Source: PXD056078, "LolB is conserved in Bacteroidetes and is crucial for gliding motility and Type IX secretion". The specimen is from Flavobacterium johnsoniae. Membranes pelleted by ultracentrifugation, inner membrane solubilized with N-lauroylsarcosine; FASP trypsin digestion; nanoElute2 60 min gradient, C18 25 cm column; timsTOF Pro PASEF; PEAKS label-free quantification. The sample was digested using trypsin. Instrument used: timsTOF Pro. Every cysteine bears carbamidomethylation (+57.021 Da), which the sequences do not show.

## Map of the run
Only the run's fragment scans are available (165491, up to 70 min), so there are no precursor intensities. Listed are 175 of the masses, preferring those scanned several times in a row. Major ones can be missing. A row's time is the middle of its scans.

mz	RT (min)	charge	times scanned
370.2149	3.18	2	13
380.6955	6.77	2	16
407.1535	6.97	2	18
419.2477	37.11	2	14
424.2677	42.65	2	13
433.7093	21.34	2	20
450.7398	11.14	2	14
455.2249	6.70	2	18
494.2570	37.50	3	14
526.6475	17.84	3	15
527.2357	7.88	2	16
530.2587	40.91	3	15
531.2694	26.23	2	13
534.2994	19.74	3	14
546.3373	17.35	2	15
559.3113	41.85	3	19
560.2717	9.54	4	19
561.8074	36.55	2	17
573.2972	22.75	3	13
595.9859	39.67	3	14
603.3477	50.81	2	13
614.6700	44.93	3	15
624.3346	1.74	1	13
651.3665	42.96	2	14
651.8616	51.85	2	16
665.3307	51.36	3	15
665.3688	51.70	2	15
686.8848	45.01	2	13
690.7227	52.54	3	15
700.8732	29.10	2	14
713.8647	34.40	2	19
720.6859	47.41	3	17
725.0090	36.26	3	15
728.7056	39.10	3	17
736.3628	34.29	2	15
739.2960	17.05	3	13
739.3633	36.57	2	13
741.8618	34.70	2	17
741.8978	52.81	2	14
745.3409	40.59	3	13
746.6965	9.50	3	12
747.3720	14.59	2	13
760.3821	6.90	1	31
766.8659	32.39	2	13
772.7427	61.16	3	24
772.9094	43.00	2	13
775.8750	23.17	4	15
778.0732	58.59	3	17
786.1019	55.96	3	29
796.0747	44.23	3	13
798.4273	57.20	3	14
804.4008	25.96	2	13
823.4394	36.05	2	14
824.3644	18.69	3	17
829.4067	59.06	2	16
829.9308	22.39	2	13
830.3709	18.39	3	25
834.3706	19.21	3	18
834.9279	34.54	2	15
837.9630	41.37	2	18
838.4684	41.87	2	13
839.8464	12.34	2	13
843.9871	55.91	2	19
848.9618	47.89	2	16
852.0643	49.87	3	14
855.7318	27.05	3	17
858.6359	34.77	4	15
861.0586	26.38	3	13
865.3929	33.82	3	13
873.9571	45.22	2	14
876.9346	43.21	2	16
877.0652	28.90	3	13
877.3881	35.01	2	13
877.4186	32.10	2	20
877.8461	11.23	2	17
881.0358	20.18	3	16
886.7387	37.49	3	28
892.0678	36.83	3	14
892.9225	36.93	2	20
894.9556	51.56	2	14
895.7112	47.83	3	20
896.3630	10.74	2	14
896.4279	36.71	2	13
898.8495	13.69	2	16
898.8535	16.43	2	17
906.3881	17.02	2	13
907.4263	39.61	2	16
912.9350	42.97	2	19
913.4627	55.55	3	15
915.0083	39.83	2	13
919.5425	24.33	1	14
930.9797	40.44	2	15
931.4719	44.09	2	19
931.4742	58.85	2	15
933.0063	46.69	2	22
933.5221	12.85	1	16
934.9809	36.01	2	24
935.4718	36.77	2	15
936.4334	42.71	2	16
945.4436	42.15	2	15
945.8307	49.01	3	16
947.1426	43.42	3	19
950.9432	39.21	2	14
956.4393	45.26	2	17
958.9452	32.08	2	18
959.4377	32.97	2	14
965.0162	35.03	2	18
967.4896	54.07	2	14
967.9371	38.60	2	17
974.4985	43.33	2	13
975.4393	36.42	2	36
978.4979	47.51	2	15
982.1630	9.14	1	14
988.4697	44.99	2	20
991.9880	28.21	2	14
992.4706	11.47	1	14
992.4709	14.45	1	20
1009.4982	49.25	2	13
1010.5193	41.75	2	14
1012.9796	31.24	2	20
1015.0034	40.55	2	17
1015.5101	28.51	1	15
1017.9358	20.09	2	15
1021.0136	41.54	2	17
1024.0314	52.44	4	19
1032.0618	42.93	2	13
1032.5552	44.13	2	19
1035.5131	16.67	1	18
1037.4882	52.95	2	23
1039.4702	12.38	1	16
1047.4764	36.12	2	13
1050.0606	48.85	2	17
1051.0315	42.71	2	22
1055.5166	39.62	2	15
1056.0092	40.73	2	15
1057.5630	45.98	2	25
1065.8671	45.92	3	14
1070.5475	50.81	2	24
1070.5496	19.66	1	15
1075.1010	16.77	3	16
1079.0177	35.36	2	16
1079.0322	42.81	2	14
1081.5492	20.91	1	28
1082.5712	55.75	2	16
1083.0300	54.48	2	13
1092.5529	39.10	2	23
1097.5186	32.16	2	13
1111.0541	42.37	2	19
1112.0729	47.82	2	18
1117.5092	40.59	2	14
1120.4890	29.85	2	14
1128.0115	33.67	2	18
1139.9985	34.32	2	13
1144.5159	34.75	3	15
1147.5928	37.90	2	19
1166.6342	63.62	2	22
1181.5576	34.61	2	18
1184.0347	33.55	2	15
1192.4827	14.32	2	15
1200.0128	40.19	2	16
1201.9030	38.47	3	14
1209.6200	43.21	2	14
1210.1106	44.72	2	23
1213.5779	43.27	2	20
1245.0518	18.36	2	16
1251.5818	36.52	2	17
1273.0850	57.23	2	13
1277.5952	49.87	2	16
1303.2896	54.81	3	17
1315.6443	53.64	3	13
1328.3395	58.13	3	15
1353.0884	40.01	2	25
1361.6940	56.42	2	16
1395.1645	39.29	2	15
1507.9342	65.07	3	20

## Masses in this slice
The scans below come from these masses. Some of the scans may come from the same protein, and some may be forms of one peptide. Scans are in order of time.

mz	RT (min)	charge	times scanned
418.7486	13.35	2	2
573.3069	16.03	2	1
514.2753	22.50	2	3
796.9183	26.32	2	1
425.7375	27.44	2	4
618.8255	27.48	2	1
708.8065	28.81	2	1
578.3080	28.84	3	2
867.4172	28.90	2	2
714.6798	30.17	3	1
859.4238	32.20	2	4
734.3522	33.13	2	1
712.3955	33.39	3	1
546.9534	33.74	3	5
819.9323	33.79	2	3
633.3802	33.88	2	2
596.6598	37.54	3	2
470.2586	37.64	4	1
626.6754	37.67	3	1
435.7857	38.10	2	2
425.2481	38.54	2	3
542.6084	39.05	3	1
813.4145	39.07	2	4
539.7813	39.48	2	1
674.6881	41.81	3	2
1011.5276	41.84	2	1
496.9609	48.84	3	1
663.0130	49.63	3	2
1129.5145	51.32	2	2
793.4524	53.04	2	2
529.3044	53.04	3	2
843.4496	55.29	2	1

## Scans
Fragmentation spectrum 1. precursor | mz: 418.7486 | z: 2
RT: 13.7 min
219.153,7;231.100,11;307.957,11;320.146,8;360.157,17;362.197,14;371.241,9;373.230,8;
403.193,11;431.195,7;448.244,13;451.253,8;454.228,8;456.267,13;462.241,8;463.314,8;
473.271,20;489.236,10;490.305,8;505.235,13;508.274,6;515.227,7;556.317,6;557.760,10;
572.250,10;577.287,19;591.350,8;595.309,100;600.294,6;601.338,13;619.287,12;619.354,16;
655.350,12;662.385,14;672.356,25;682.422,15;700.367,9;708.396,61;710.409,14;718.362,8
Peptide call: KLFTEAK, near certain
Source protein: histidine kinase (SAMN05444388_101500, A0A1M5GP24)
Assigned peaks: 448.24 y4 | 595.31 y5 +F | 708.40 y6 +L | 490.31 b4 | 619.35 b5 +E | 371.24 b3-H2O | 473.27 b4-NH3 | 601.34 b5-H2O | 591.35 a5 | 231.10 TE internal

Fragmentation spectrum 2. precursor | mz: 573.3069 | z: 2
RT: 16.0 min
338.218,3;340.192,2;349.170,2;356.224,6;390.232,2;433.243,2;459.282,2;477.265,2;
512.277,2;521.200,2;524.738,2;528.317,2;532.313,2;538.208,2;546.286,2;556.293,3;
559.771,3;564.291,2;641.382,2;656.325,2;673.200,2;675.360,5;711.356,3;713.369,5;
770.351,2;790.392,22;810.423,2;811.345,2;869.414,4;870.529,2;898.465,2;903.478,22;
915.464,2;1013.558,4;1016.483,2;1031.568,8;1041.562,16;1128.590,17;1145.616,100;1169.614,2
Peptide call: NKLDELNATK, very likely
Source protein: histidine kinase (SAMN05444388_101500, A0A1M5GP24)
Assigned peaks: 433.24 y4 | 675.36 y6 +EL | 790.39 y7 +D | 903.48 y8 +L | 1031.57 y9 +K | 356.22 b3 +NKL | 713.37 b6 +DEL | 898.47 b8 +NA | 528.32 y5-H2O | 1013.56 y9-H2O | 338.22 b3-H2O | 1145.62 precursor

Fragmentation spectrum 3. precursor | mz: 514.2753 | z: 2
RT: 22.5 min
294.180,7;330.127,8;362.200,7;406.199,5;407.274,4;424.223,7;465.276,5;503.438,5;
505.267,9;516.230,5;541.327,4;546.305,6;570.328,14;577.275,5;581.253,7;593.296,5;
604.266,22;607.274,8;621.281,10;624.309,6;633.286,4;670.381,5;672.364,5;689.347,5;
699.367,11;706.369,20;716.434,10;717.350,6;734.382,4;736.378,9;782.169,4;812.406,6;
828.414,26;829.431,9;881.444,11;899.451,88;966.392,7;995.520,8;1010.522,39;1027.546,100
Peptide call: KAEEYLFK, near certain
Source protein: histidine kinase (SAMN05444388_101500, A0A1M5GP24)
Assigned peaks: 294.18 y2 +FK | 570.33 y4 +YL | 699.37 y5 +E | 828.41 y6 +E | 899.45 y7 +A | 621.28 b5 | 734.38 b6 +L | 881.44 b7 +F | 406.20 y6-NH3 2+ | 604.27 b5-NH3 | 717.35 b6-NH3 | 593.30 a5 | 505.27 precursor-H2O 2+ | 1027.55 precursor | 330.13 AEE internal | 424.22 YLF internal

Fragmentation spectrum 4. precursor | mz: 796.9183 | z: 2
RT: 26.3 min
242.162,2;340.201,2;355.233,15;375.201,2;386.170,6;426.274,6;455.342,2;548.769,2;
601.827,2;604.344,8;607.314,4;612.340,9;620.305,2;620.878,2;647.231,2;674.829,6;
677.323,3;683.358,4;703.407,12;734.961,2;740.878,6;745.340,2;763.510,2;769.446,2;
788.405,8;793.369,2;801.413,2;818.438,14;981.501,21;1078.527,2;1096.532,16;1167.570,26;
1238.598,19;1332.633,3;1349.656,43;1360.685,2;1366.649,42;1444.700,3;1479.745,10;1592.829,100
Peptide call: LLQAADYDVTKAER, near certain
Source protein: ATP-dependent Clp protease ATP-binding subunit ClpX (clpX, A5FJ88)
Assigned peaks: 375.20 y3 +AER | 604.34 y5 +TK | 703.41 y6 +V | 818.44 y7 +D | 981.50 y8 +Y | 1096.53 y9 +D | 548.77 y9 2+ | 1167.57 y10 +A | 1238.60 y11 +A | 1366.65 y12 +Q | 1479.75 y13 +L | 355.23 b3 +LLQ | 426.27 b4 +A | 612.34 b6 +AD | 801.41 y7-NH3 | 1078.53 y9-H2O | 1349.66 y12-NH3 | 674.83 y12-H2O 2+ | 788.41 precursor-NH3 2+ | 1592.83 precursor | 386.17 QAAD internal

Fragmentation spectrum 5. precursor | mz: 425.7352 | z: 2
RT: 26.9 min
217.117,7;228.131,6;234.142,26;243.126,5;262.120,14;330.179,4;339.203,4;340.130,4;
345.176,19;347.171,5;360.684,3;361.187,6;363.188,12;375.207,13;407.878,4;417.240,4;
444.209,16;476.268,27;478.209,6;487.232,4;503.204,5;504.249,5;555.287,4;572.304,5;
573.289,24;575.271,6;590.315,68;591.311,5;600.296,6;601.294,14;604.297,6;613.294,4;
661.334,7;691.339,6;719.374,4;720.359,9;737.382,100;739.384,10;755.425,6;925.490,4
Peptide call: IFNIESK, very likely
Source protein: histidine kinase (SAMN05444388_101500, A0A1M5GP24)
Assigned peaks: 234.14 y2 +SK | 363.19 y3 +E | 476.27 y4 +I | 590.32 y5 +N | 737.38 y6 +F | 375.21 b3 +IFN | 217.12 y2-NH3 | 345.18 y3-H2O | 572.30 y5-H2O | 573.29 y5-NH3 | 719.37 y6-H2O | 720.36 y6-NH3 | 360.68 y6-NH3 2+ | 600.30 b5-NH3 | 262.12 FN internal | 444.21 NIES internal | 504.25 FNIE internal

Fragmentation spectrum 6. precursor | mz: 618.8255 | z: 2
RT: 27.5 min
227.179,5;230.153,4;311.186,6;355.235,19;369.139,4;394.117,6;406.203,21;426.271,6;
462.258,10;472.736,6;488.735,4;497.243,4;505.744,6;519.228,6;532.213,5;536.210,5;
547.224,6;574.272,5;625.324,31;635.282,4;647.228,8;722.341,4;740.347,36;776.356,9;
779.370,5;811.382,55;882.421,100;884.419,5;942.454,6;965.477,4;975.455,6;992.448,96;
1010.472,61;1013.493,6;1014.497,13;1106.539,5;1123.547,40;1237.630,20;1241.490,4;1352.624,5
Compared with scan 4, this peptide measures about 356.19 Da lighter. Recurring here: that scan's b3 and b4. Shifted by that mass: that scan's y7 to 462.26 (y4 here), y8 to 625.32 (y5 here), y9 to 740.35 (y6 here), y10 to 811.38 (y7 here), y11 to 882.42 (y8 here).
Peptide call: LLQAADYDVTK, near certain
Source protein: ATP-dependent Clp protease ATP-binding subunit ClpX (clpX, A5FJ88)
Assigned peaks: 462.26 y4 | 625.32 y5 +Y | 740.35 y6 +D | 811.38 y7 +A | 406.20 y7 2+ | 882.42 y8 +A | 1010.47 y9 +Q | 505.74 y9 2+ | 1123.55 y10 +L | 227.18 b2 +LL | 355.24 b3 +Q | 426.27 b4 +A | 230.15 y2-H2O | 722.34 y6-H2O | 1106.54 y10-NH3

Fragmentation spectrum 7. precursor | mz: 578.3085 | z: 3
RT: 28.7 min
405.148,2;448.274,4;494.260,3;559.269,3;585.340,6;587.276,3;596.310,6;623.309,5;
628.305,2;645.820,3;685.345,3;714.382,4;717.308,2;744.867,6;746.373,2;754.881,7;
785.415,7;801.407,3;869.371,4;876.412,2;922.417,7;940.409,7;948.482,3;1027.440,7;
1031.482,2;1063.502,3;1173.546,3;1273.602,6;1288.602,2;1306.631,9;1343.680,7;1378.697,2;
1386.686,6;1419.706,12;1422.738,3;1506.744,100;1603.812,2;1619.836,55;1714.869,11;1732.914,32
Peptide call: ILSIDKDYAEHTLSK, near certain
Source protein: ATP-dependent Clp protease ATP-binding subunit ClpX (clpX, A5FJ88)
Assigned peaks: 448.27 y4 | 585.34 y5 +H | 714.38 y6 +E | 785.42 y7 +A | 948.48 y8 +Y | 1063.50 y9 +D | 596.31 y10 2+ +K | 1306.63 y11 +D | 1419.71 y12 +I | 1506.74 y13 +S | 1619.84 y14 +L | 1386.69 b12 | 1288.60 y11-H2O | 744.87 y13-H2O 2+ | 801.41 y14-H2O 2+ | 685.35 b12-NH3 2+ | 1732.91 precursor

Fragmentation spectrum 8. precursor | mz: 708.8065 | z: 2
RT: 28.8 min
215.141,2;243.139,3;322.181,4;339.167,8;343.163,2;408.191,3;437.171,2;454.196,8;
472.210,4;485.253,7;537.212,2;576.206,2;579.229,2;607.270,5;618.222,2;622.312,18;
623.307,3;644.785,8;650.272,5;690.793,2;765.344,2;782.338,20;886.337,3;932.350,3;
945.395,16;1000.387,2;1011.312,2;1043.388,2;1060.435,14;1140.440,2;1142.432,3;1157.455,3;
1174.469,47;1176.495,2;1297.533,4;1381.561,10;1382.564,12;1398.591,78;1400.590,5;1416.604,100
Peptide call: ELNDYCHYFR, near certain
Source protein: histidine kinase (SAMN05444388_101500, A0A1M5GP24)
Assigned peaks: 322.18 y2 +FR | 485.25 y3 +Y | 622.31 y4 +H | 782.34 y5 +C | 945.40 y6 +Y | 1060.44 y7 +D | 1174.47 y8 +N | 472.21 b4 | 932.35 b7 +YCH | 1043.39 y7-NH3 | 1157.46 y8-NH3 | 579.23 y8-NH3 2+ | 339.17 b3-H2O | 454.20 b4-H2O | 215.14 a2 | 1416.60 precursor | 343.16 LND internal

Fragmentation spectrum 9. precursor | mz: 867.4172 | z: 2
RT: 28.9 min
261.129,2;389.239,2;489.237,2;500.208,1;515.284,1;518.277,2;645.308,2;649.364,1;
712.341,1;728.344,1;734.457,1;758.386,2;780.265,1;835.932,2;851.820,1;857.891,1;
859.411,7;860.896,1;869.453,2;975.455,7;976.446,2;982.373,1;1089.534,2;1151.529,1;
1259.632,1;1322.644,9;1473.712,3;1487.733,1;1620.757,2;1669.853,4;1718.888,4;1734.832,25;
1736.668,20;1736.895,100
Peptide call: LM[Oxidation]QQQLDDEVEIEK, very likely
Source protein: ATP-dependent Clp protease ATP-binding subunit ClpX (clpX, A5FJ88)
Assigned peaks: 389.24 y3 +IEK | 518.28 y4 +E | 976.45 y8 | 1089.53 y9 +L | 1473.71 y12 +QQQ | 1620.76 y13 +M[Oxidation] | 261.13 b2 +LM[Oxidation] | 645.31 b5 +QQQ | 758.39 b6 +L | 728.34 y12-H2O 2+ | 500.21 b4-NH3

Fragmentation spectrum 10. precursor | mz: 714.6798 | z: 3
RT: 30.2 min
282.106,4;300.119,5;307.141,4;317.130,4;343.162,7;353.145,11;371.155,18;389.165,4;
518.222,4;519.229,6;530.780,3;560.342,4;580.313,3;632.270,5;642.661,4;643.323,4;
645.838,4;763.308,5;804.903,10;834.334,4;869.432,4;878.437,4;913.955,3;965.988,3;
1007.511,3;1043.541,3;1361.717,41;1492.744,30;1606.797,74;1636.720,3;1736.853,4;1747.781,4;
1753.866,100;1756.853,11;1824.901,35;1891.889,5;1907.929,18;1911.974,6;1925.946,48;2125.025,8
Peptide call: ESTAFNMAMVEENKGDLKK, near certain
Source protein: histidine kinase (SAMN05444388_101500, A0A1M5GP24)
Assigned peaks: 560.34 y5 | 530.78 y9 2+ | 580.31 y10 2+ +V | 645.84 y11 2+ +M | 1361.72 y12 +A | 1492.74 y13 +M | 1606.80 y14 +N | 1753.87 y15 +F | 1824.90 y16 +A | 1925.95 y17 +T | 389.17 b4 | 1043.54 y9-NH3 | 1736.85 y15-NH3 | 1907.93 y17-H2O | 300.12 b3-H2O | 371.16 b4-H2O | 518.22 b5-H2O | 632.27 b6-H2O | 763.31 b7-H2O | 834.33 b8-H2O | 317.13 NMA internal

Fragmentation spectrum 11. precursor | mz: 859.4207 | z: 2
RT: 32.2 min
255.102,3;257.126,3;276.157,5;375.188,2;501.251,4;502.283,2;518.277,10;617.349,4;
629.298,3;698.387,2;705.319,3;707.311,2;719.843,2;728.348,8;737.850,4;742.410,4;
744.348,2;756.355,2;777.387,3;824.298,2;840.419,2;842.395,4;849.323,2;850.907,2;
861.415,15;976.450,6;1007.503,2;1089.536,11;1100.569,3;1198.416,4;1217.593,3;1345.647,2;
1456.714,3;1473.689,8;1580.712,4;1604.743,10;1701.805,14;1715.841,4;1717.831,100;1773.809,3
Compared with scan 9, this peptide measures about 15.99 Da lighter. Shared peaks include that scan's y4, y8, y9 and y12. Moved by the same mass: that scan's y13 to 1604.74.
Peptide call: LMQQQLDDEVEIEK, near certain
Source protein: ATP-dependent Clp protease ATP-binding subunit ClpX (clpX, A5FJ88)
Assigned peaks: 276.16 y2 +EK | 518.28 y4 +EI | 617.35 y5 +V | 861.42 y7 +DE | 976.45 y8 +D | 1089.54 y9 +L | 1217.59 y10 +Q | 1345.65 y11 +Q | 1473.69 y12 +Q | 1604.74 y13 +M | 501.25 b4 | 629.30 b5 +Q | 728.35 y12-H2O 2+ | 850.91 precursor-NH3 2+ | 1717.83 precursor

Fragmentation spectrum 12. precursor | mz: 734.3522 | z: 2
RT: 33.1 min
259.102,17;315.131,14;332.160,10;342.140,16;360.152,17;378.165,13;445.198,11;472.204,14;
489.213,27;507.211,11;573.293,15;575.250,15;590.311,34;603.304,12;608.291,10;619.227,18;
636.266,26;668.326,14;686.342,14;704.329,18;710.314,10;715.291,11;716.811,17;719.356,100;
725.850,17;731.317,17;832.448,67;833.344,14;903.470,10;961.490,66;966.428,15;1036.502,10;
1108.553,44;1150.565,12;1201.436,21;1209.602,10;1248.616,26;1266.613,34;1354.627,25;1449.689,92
Peptide call: NSGTFEIESELNK, near certain
Source protein: histidine kinase (SAMN05444388_101500, A0A1M5GP24)
Assigned peaks: 590.31 y5 | 719.36 y6 +E | 832.45 y7 +I | 961.49 y8 +E | 1108.55 y9 +F | 1209.60 y10 +T | 1266.61 y11 +G | 259.10 b3 +NSG | 360.15 b4 +T | 507.21 b5 +F | 636.27 b6 +E | 573.29 y5-NH3 | 1248.62 y11-H2O | 668.33 y12-H2O 2+ | 342.14 b4-H2O | 489.21 b5-H2O | 619.23 b6-NH3 | 725.85 precursor-NH3 2+ | 378.17 TFE internal

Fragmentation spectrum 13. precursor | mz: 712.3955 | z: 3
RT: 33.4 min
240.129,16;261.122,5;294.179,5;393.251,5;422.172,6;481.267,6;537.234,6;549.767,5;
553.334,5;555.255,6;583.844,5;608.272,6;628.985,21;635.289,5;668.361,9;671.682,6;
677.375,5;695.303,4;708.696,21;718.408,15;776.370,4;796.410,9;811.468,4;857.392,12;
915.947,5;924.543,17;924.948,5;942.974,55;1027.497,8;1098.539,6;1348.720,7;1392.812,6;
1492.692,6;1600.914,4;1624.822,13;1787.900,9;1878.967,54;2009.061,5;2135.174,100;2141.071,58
Peptide call: KKPETNLLIAGINAHICDK, near certain
Source protein: ATP-dependent Clp protease ATP-binding subunit ClpX (clpX, A5FJ88)
Assigned peaks: 422.17 y3 +CDK | 857.39 y7 | 1027.50 y9 +GI | 1098.54 y10 +A | 549.77 y10 2+ | 1878.97 y17 | 811.47 b7 | 924.54 b8 +L | 1392.81 b13 | 1600.91 b15 +AH | 668.36 PETNLL internal

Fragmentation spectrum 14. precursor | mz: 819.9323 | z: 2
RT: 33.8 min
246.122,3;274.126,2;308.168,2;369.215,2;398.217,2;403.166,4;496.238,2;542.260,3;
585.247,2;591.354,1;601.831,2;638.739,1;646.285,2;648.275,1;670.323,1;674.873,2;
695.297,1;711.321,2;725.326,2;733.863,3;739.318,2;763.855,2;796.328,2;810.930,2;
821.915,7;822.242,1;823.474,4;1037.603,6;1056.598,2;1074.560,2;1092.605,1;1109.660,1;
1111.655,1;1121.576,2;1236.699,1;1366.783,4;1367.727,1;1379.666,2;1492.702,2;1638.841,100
Peptide call: CIEQAHGIVLEELK, very likely
Source protein: ATP-dependent Clp protease ATP-binding subunit ClpX (clpX, A5FJ88)
Assigned peaks: 1037.60 y9 | 1236.70 y11 +QA | 274.13 b2 +CI | 403.17 b3 +E | 739.32 b6 +QAH | 1121.58 b10 | 1379.67 b12 +EE | 496.24 b9-NH3 2+ | 810.93 precursor-H2O 2+

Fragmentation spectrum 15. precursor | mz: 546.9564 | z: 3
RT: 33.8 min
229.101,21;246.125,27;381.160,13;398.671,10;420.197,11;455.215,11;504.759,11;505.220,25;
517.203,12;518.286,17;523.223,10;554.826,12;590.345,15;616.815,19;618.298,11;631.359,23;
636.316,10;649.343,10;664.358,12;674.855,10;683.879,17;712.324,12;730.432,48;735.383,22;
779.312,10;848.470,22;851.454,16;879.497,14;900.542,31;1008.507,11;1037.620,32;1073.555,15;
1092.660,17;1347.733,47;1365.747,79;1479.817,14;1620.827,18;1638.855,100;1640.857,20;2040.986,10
Peptide call: CIEQAHGIVLEELK, near certain
Source protein: ATP-dependent Clp protease ATP-binding subunit ClpX (clpX, A5FJ88)
Assigned peaks: 518.29 y4 | 631.36 y5 +L | 730.43 y6 +V | 900.54 y8 +GI | 554.83 y10 2+ +AH | 1365.75 y12 +EQ | 398.67 b7 2+ | 455.22 b8 2+ +I | 1008.51 b9 +V | 504.76 b9 2+ | 1347.73 y12-H2O | 674.86 y12-NH3 2+ | 779.31 b7-NH3 | 616.82 b11-H2O 2+ | 246.13 a2 | 1638.86 precursor

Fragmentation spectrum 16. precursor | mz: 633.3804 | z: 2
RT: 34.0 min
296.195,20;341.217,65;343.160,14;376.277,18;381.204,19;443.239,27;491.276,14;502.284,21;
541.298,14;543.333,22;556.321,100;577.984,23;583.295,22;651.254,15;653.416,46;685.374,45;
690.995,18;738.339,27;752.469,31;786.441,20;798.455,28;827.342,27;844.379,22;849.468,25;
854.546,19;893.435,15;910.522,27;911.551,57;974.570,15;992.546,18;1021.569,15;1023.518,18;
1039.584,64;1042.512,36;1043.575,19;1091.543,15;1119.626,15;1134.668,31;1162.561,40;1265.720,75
Peptide call: LLEGTVVNVPPK, very likely
Source protein: ATP-dependent Clp protease ATP-binding subunit ClpX (clpX, A5FJ88)
Assigned peaks: 341.22 y3 +PPK | 752.47 y7 | 910.52 y9 +GT | 1039.58 y10 +E | 1119.63 b11 | 1021.57 y10-H2O | 1134.67 y11-H2O

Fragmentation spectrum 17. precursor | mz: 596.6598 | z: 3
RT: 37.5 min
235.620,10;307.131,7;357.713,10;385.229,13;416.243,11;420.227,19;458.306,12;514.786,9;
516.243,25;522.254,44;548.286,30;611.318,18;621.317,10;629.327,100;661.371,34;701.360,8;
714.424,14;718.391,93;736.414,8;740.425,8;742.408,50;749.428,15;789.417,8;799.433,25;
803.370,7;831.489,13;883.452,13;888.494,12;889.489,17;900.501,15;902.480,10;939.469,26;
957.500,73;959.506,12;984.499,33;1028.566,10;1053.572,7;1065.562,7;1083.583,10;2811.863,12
Peptide call: KGNSEIIGTGLGLQLCK, near certain
Source protein: histidine kinase (SAMN05444388_101500, A0A1M5GP24)
Assigned peaks: 420.23 y3 +LCK | 548.29 y4 +Q | 661.37 y5 +L | 718.39 y6 +G | 416.24 y7 2+ +L | 888.49 y8 +G | 516.24 b5 | 629.33 b6 +I | 742.41 b7 +I | 799.43 b8 +G | 957.50 b10 +TG | 701.36 y6-NH3 | 1028.57 y10-H2O | 514.79 y10-H2O 2+ | 611.32 b6-H2O | 883.45 b9-NH3 | 1053.57 b11-NH3

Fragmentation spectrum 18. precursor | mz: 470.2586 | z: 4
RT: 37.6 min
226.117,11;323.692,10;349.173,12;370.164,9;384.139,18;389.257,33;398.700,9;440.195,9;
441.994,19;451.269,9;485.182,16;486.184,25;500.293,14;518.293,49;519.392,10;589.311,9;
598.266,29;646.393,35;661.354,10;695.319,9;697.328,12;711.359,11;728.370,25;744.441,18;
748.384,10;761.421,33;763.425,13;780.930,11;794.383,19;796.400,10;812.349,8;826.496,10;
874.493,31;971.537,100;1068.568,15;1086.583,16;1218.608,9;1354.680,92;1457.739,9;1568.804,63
Peptide call: LPVLTHMDPLDKETLR, near certain
Source protein: ATP-dependent Clp protease ATP-binding subunit ClpX (clpX, A5FJ88)
Assigned peaks: 389.26 y3 +TLR | 518.29 y4 +E | 646.39 y5 +K | 323.69 y5 2+ | 761.42 y6 +D | 874.49 y7 +L | 971.54 y8 +P | 1086.58 y9 +D | 1354.68 y11 +HM | 728.37 y12 2+ +T | 1568.80 y13 +L | 1068.57 y9-H2O | 451.27 VLTH internal | 485.18 THMD internal

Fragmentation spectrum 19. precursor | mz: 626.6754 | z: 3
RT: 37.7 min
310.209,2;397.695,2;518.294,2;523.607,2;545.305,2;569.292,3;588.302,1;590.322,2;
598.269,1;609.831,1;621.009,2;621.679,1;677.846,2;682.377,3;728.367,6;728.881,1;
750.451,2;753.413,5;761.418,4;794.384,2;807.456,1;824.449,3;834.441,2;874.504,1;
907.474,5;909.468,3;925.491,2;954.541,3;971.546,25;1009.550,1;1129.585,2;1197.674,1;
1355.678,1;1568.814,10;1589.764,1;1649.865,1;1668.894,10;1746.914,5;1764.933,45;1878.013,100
The same neutral mass as scan 18, in a different charge state and at about the same time. Recurring here: that scan's y4, y6, y7, y8, y12 2+ and y13.
Peptide call: LPVLTHMDPLDKETLR, near certain
Source protein: ATP-dependent Clp protease ATP-binding subunit ClpX (clpX, A5FJ88)
Assigned peaks: 518.29 y4 | 761.42 y6 +DK | 874.50 y7 +L | 971.55 y8 +P | 677.85 y11 2+ +HMD | 728.37 y12 2+ +T | 1568.81 y13 +L | 523.61 y13 3+ | 834.44 y14 2+ +V | 1764.93 y15 +P | 310.21 b3 +LPV | 907.47 b8 | 954.54 y8-NH3 | 1649.87 y14-H2O | 1746.91 y15-H2O | 621.01 precursor-NH3 3+ | 1878.01 precursor
Probably co-isolated: VKPNPTIGFTAALGTTYK (3+), giving 569.29 y5 | 682.38 y6 | 750.45 b7 | 753.41 y7 | 824.45 y8 | 1129.59 y11

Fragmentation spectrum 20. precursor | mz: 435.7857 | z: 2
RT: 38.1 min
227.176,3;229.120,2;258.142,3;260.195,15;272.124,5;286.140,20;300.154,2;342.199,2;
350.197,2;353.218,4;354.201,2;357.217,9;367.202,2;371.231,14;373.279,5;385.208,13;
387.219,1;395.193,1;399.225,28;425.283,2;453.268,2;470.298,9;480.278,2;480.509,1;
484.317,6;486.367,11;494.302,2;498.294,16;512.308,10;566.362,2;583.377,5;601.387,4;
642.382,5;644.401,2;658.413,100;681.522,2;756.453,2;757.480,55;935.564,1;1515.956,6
Peptide call: LVGDLILK, near certain
Source protein: ATP-dependent Clp protease ATP-binding subunit ClpX (clpX, A5FJ88)
Assigned peaks: 260.20 y2 +LK | 373.28 y3 +I | 486.37 y4 +L | 601.39 y5 +D | 658.41 y6 +G | 757.48 y7 +V | 385.21 b4 | 498.29 b5 +L | 583.38 y5-H2O | 367.20 b4-H2O | 480.28 b5-H2O | 470.30 a5 | 227.18 LI internal | 229.12 DL internal | 272.12 VGD internal | 286.14 GDL internal | 342.20 DLI internal | 399.23 GDLI internal

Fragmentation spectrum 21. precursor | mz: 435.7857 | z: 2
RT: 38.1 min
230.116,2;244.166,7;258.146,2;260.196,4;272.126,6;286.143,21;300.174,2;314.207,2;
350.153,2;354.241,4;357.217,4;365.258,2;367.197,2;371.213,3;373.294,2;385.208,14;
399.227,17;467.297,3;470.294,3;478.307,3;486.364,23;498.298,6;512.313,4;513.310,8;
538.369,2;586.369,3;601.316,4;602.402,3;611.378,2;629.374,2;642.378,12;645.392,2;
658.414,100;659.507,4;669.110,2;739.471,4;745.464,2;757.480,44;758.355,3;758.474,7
The same precursor as scan 20 and at about the same time. The peaks in common include that scan's b4, b5, y2, y4, y6 and y7.
Peptide call: LVGDLILK, very likely
Source protein: ATP-dependent Clp protease ATP-binding subunit ClpX (clpX, A5FJ88)
Assigned peaks: 260.20 y2 +LK | 486.36 y4 +LI | 658.41 y6 +GD | 757.48 y7 +V | 385.21 b4 | 498.30 b5 +L | 611.38 b6 +I | 739.47 y7-H2O | 367.20 b4-H2O | 470.29 a5 | 272.13 VGD internal | 399.23 GDLI internal

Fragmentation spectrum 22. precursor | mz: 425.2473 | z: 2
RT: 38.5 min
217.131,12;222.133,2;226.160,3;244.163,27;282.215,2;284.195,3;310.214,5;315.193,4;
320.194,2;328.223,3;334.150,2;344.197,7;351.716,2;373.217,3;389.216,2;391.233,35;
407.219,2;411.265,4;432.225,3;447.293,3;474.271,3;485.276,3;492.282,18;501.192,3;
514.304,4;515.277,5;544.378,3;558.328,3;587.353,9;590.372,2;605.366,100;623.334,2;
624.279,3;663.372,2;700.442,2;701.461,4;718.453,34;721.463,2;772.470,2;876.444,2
Peptide call: MILTFPK, near certain
Source protein: histidine kinase (SAMN05444388_101500, A0A1M5GP24)
Assigned peaks: 244.16 y2 +PK | 391.23 y3 +F | 492.28 y4 +T | 605.37 y5 +L | 718.45 y6 +I | 474.27 y4-H2O | 587.35 y5-H2O | 700.44 y6-H2O | 310.21 ILT-H2O internal | 328.22 ILT internal

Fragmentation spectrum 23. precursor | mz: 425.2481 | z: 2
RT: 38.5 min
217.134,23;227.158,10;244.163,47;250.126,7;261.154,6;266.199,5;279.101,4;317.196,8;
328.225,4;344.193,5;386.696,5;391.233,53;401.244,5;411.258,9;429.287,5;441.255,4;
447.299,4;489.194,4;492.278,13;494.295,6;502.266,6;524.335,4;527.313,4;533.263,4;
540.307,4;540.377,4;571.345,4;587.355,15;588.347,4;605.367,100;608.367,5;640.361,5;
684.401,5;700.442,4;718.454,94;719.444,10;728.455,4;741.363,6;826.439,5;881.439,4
The same precursor as scan 22 and at about the same time. Recurring here: scan 22's y2, y3, y4, y5 and y6.
Peptide call: MILTFPK, near certain
Source protein: histidine kinase (SAMN05444388_101500, A0A1M5GP24)
Assigned peaks: 244.16 y2 +PK | 391.23 y3 +F | 492.28 y4 +T | 605.37 y5 +L | 718.45 y6 +I | 587.36 y5-H2O | 588.35 y5-NH3 | 700.44 y6-H2O | 441.26 b4-H2O | 217.13 a2 | 328.23 ILT internal

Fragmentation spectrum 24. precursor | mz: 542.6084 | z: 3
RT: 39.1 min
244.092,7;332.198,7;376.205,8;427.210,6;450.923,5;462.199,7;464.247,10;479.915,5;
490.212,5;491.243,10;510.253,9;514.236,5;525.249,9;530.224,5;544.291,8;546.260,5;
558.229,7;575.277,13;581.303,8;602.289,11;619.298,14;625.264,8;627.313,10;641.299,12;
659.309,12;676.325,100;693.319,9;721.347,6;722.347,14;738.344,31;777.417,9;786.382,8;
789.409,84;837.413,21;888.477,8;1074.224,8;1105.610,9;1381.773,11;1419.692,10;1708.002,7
Peptide call: AFLDQYVIGQDQTK, near certain
Source protein: ATP-dependent Clp protease ATP-binding subunit ClpX (clpX, A5FJ88)
Assigned peaks: 491.24 y4 | 619.30 y5 +Q | 676.33 y6 +G | 789.41 y7 +I | 888.48 y8 +V | 332.20 b3 +AFL | 575.28 b5 +DQ | 738.34 b6 +Y | 837.41 b7 +V | 581.30 y10-H2O 2+ | 244.09 DQ internal

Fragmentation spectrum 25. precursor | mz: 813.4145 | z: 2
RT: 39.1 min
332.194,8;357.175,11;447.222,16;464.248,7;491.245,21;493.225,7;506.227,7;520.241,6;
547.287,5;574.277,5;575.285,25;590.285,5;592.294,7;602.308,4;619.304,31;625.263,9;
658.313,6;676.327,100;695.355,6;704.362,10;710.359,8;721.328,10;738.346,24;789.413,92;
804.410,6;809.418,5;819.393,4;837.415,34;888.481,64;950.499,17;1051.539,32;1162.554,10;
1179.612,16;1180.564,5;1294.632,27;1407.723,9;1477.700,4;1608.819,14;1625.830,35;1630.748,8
Same neutral mass as scan 24, at another charge and at about the same time. Shared peaks include scan 24's b5, b6, b7, y4, y5, y6, y7 and y8.
Peptide call: AFLDQYVIGQDQTK, near certain
Source protein: ATP-dependent Clp protease ATP-binding subunit ClpX (clpX, A5FJ88)
Assigned peaks: 491.25 y4 | 619.30 y5 +Q | 676.33 y6 +G | 789.41 y7 +I | 888.48 y8 +V | 1051.54 y9 +Y | 1179.61 y10 +Q | 1294.63 y11 +D | 1407.72 y12 +L | 704.36 y12 2+ | 332.19 b3 +AFL | 447.22 b4 +D | 575.29 b5 +Q | 738.35 b6 +Y | 837.42 b7 +V | 950.50 b8 +I | 658.31 y6-H2O | 695.36 y12-H2O 2+ | 721.33 b6-NH3 | 819.39 b7-H2O | 547.29 a5 | 809.42 a7 | 804.41 precursor-H2O 2+ | 357.18 LDQ internal | 506.23 DQYV internal | 520.24 LDQY internal

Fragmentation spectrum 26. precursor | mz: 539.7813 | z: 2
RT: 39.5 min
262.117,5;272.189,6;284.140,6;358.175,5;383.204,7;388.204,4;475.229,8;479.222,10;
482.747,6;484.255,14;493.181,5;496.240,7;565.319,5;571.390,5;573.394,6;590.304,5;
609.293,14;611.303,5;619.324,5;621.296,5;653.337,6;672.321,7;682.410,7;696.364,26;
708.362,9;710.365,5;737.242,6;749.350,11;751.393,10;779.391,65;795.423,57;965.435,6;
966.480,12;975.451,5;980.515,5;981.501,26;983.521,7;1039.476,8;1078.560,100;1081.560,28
Peptide call: IWAVADFEK, likely
Source protein: histidine kinase (SAMN05444388_101500, A0A1M5GP24), if the peptide is right
Assigned peaks: 609.29 y5 | 708.36 y6 +V | 779.39 y7 +A | 1078.56 precursor

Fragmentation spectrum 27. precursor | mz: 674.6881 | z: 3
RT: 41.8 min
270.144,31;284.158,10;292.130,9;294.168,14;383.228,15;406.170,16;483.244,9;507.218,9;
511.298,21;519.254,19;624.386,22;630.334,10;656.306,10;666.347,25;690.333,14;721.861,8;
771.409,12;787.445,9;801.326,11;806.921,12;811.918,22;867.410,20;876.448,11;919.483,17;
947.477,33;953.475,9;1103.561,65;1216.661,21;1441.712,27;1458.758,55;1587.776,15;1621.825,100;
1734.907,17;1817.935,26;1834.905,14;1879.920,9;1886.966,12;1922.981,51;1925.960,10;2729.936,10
Peptide call: VSTIYQNIGVCYLHLNK, near certain
Source protein: histidine kinase (SAMN05444388_101500, A0A1M5GP24)
Assigned peaks: 511.30 y4 | 624.39 y5 +L | 787.45 y6 +Y | 947.48 y7 +C | 1103.56 y9 +GV | 1216.66 y10 +I | 1458.76 y12 +QN | 1621.83 y13 +Y | 1734.91 y14 +I | 1922.98 y16 +ST | 919.48 b8 | 1441.71 y12-NH3 | 1817.94 y15-H2O | 953.48 y16-NH3 2+ | 270.14 b3-H2O | 383.23 b4-H2O | 292.13 YQ internal | 406.17 YQN internal | 519.25 IYQN internal

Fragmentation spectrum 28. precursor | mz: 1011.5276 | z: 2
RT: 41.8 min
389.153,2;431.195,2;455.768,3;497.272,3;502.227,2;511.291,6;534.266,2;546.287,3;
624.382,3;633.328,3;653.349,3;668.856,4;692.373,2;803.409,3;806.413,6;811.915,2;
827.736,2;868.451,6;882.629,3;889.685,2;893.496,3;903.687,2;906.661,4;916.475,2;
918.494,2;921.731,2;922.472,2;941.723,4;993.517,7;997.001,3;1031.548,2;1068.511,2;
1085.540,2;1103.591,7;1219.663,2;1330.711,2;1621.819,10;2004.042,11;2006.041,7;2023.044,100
The same neutral mass as scan 27, at another charge and at about the same time. Recurring here: scan 27's y4, y5 and y13.
Peptide call: VSTIYQNIGVCYLHLNK, very likely
Source protein: histidine kinase (SAMN05444388_101500, A0A1M5GP24)
Assigned peaks: 511.29 y4 | 624.38 y5 +L | 1103.59 y9 | 1330.71 y11 +NI | 1621.82 y13 +YQ | 918.49 y15 2+ +TI | 692.37 b6 | 806.41 b7 +N | 546.29 b5-H2O

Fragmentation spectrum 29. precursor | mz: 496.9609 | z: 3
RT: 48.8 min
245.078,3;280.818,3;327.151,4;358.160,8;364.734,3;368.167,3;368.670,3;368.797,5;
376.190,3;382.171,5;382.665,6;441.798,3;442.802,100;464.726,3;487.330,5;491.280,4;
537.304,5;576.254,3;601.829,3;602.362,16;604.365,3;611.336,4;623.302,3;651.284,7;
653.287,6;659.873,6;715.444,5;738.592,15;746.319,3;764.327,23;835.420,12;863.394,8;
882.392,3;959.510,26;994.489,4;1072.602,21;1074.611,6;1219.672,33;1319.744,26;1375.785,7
Peptide call: GIVFIDEIDKIAR, very likely
Source protein: ATP-dependent Clp protease ATP-binding subunit ClpX (clpX, A5FJ88)
Assigned peaks: 487.33 y4 | 602.36 y5 +D | 715.44 y6 +I | 959.51 y8 +DE | 1072.60 y9 +I | 1219.67 y10 +F | 659.87 y11 2+ +V | 601.83 y10-NH3 2+ | 491.28 precursor-NH3 3+ | 358.16 IDE internal

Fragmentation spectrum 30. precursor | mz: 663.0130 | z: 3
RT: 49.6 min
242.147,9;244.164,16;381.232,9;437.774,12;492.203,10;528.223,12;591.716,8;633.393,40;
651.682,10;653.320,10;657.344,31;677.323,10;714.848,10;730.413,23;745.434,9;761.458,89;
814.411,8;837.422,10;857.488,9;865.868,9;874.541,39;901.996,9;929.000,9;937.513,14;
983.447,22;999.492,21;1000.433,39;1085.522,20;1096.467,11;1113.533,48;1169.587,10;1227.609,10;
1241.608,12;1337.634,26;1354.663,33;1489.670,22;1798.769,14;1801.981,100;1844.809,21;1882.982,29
Peptide call: NADNIDKDNLLQYIIPK, very likely
Source protein: ATP-dependent Clp protease ATP-binding subunit ClpX (clpX, A5FJ88)
Assigned peaks: 244.16 y2 +PK | 633.39 y5 +YII | 761.46 y6 +Q | 381.23 y6 2+ | 874.54 y7 +L | 437.77 y7 2+ | 730.41 y12 2+ | 1801.98 y15 +DNI | 1000.43 b9 | 1354.66 b12 +LLQ | 492.20 b9-NH3 2+ | 1337.63 b12-NH3 | 657.34 precursor-NH3 3+

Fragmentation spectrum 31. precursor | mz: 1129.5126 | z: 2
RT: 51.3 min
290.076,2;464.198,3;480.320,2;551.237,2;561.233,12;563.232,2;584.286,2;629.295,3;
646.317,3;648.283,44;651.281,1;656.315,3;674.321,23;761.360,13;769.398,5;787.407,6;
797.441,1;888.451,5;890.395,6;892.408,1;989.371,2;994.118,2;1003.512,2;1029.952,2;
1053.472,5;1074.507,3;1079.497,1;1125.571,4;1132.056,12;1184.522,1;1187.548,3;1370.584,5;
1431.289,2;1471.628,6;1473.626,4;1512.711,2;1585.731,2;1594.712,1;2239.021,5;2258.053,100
Peptide call: SLCEAILTDAMYELPSSDDK, near certain
Source protein: ATP-dependent Clp protease ATP-binding subunit ClpX (clpX, A5FJ88)
Assigned peaks: 464.20 y4 | 551.24 y5 +S | 648.28 y6 +P | 761.36 y7 +L | 890.40 y8 +E | 1053.47 y9 +Y | 1184.52 y10 +M | 1370.58 y12 +DA | 1471.63 y13 +T | 561.23 b5 | 674.32 b6 +I | 787.41 b7 +L | 888.45 b8 +T | 1074.51 b10 +DA | 656.32 b6-H2O | 769.40 b7-H2O | 1187.55 b11-H2O

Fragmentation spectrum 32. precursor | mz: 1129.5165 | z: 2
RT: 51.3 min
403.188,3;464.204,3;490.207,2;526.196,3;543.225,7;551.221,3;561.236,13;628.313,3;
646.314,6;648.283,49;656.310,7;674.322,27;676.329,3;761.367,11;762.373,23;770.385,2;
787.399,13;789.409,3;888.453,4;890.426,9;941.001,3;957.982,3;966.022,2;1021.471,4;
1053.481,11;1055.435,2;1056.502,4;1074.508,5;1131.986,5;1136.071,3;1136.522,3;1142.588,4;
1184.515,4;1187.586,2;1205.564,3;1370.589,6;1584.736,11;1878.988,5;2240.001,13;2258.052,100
The same precursor as scan 31 and at about the same time. Recurring here: that scan's b8, b10, y4, y6, y7, y9, y10 and y12.
Peptide call: SLCEAILTDAMYELPSSDDK, near certain
Source protein: ATP-dependent Clp protease ATP-binding subunit ClpX (clpX, A5FJ88)
Assigned peaks: 464.20 y4 | 551.22 y5 +S | 648.28 y6 +P | 761.37 y7 +L | 890.43 y8 +E | 1053.48 y9 +Y | 1184.52 y10 +M | 1370.59 y12 +DA | 1584.74 y14 +LT | 561.24 b5 | 674.32 b6 +I | 787.40 b7 +L | 888.45 b8 +T | 1074.51 b10 +DA | 1205.56 b11 +M | 543.23 b5-H2O | 656.31 b6-H2O | 1056.50 b10-H2O

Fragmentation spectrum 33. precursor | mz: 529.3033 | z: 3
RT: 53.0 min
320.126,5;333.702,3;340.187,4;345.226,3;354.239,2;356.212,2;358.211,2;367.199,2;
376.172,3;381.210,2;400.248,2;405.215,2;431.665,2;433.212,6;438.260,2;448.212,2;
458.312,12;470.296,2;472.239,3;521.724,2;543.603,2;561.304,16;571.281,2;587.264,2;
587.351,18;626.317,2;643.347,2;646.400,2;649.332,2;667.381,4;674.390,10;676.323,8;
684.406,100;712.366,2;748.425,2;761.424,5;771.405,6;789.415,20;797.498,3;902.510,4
Peptide call: DIKDFGLIPEIIGR, near certain
Source protein: ATP-dependent Clp protease ATP-binding subunit ClpX (clpX, A5FJ88)
Assigned peaks: 345.23 y3 +IGR | 458.31 y4 +I | 587.35 y5 +E | 684.41 y6 +P | 797.50 y7 +I | 472.24 b4 | 676.32 b6 +FG | 789.42 b7 +L | 902.51 b8 +I | 667.38 y6-NH3 | 333.70 y6-H2O 2+ | 340.19 b3-NH3 | 771.41 b7-H2O | 761.42 a7 | 320.13 DFG internal | 433.21 DFGL internal

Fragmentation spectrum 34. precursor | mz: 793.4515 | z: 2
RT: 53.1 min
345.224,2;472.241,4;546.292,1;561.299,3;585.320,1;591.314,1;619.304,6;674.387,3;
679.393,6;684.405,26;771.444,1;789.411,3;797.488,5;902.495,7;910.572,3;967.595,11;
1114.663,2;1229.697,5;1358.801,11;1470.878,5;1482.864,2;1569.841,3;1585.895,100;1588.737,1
Same neutral mass as scan 33, in a different charge state and at about the same time. The peaks in common include scan 33's b4, b7, b8, y3, y6 and y7.
Peptide call: DIKDFGLIPEIIGR, near certain
Source protein: ATP-dependent Clp protease ATP-binding subunit ClpX (clpX, A5FJ88)
Assigned peaks: 345.22 y3 +IGR | 684.41 y6 +PEI | 797.49 y7 +I | 910.57 y8 +L | 967.60 y9 +G | 1114.66 y10 +F | 1229.70 y11 +D | 679.39 y12 2+ +K | 1470.88 y13 +I | 472.24 b4 | 619.30 b5 +F | 789.41 b7 +GL | 902.50 b8 +I | 591.31 a5 | 1585.90 precursor

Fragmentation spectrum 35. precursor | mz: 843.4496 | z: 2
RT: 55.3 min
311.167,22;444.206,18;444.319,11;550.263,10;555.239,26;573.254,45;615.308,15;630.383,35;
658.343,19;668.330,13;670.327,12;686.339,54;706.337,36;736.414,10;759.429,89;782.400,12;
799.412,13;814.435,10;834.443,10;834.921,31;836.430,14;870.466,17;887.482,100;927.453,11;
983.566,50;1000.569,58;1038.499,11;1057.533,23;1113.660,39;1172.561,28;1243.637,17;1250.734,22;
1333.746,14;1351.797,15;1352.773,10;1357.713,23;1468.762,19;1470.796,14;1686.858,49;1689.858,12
Peptide call: NTIDELLQEGELLAK, near certain
Source protein: histidine kinase (SAMN05444388_101500, A0A1M5GP24)
Assigned peaks: 444.32 y4 | 630.38 y6 +GE | 759.43 y7 +E | 887.48 y8 +Q | 1000.57 y9 +L | 1113.66 y10 +L | 1357.71 y12 +DE | 1470.80 y13 +I | 444.21 b4 | 573.25 b5 +E | 686.34 b6 +L | 799.41 b7 +L | 1468.76 b13 | 870.47 y8-NH3 | 311.17 b3-H2O | 555.24 b5-H2O | 668.33 b6-H2O | 782.40 b7-NH3 | 1038.50 b9-H2O | 658.34 a6 | 834.44 precursor-H2O 2+

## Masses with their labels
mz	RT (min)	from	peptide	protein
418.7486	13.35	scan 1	KLFTEAK	histidine kinase (A0A1M5GP24)
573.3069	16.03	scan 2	NKLDELNATK	histidine kinase (A0A1M5GP24)
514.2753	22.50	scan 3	KAEEYLFK	histidine kinase (A0A1M5GP24)
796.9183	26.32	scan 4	LLQAADYDVTKAER	clpX
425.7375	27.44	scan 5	IFNIESK	histidine kinase (A0A1M5GP24)
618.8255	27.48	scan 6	LLQAADYDVTK	clpX
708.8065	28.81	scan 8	ELNDYCHYFR	histidine kinase (A0A1M5GP24)
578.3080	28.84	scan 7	ILSIDKDYAEHTLSK	clpX
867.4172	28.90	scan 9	LM[Oxidation]QQQLDDEVEIEK	clpX
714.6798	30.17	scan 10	ESTAFNMAMVEENKGDLKK	histidine kinase (A0A1M5GP24)
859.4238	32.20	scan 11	LMQQQLDDEVEIEK	clpX
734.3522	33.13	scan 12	NSGTFEIESELNK	histidine kinase (A0A1M5GP24)
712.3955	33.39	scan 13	KKPETNLLIAGINAHICDK	clpX
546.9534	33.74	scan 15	CIEQAHGIVLEELK	clpX
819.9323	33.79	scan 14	CIEQAHGIVLEELK	clpX
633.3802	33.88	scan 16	LLEGTVVNVPPK	clpX
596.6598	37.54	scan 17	KGNSEIIGTGLGLQLCK	histidine kinase (A0A1M5GP24)
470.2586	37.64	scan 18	LPVLTHMDPLDKETLR	clpX
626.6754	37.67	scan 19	LPVLTHMDPLDKETLR	clpX
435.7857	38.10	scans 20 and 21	LVGDLILK	clpX
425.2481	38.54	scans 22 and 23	MILTFPK	histidine kinase (A0A1M5GP24)
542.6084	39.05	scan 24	AFLDQYVIGQDQTK	clpX
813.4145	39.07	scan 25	AFLDQYVIGQDQTK	clpX
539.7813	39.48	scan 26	IWAVADFEK (uncertain)	histidine kinase (A0A1M5GP24), if the peptide is right
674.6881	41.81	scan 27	VSTIYQNIGVCYLHLNK	histidine kinase (A0A1M5GP24)
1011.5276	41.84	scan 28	VSTIYQNIGVCYLHLNK	histidine kinase (A0A1M5GP24)
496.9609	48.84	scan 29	GIVFIDEIDKIAR	clpX
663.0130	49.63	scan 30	NADNIDKDNLLQYIIPK	clpX
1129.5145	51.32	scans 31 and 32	SLCEAILTDAMYELPSSDDK	clpX
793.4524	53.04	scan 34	DIKDFGLIPEIIGR	clpX
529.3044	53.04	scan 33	DIKDFGLIPEIIGR	clpX
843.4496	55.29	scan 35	NTIDELLQEGELLAK	histidine kinase (A0A1M5GP24)

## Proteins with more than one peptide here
- Scans 1, 2, 3, 5, 8, 10, 12, 17, 22, 23, 27, 28 and 35: 11 peptides of histidine kinase (SAMN05444388_101500, A0A1M5GP24). These scans cover residues 29-35, 77-86, 94-100, 153-169, 172-179, 234-252, 342-351, 515-546, 552-564 and 568-574 of its 576 residues. Scan 26 may belong here too.
- Scans 4, 6, 7, 9, 11, 13, 14, 15, 16, 18, 19, 20, 21, 24, 25, 29, 30, 31, 32, 33 and 34: 14 peptides of ATP-dependent Clp protease ATP-binding subunit ClpX (clpX, A5FJ88). These scans cover residues 14-46, 53-60, 67-80, 94-107, 160-186, 209-220, 269-315 and 366-400 of its 410 residues.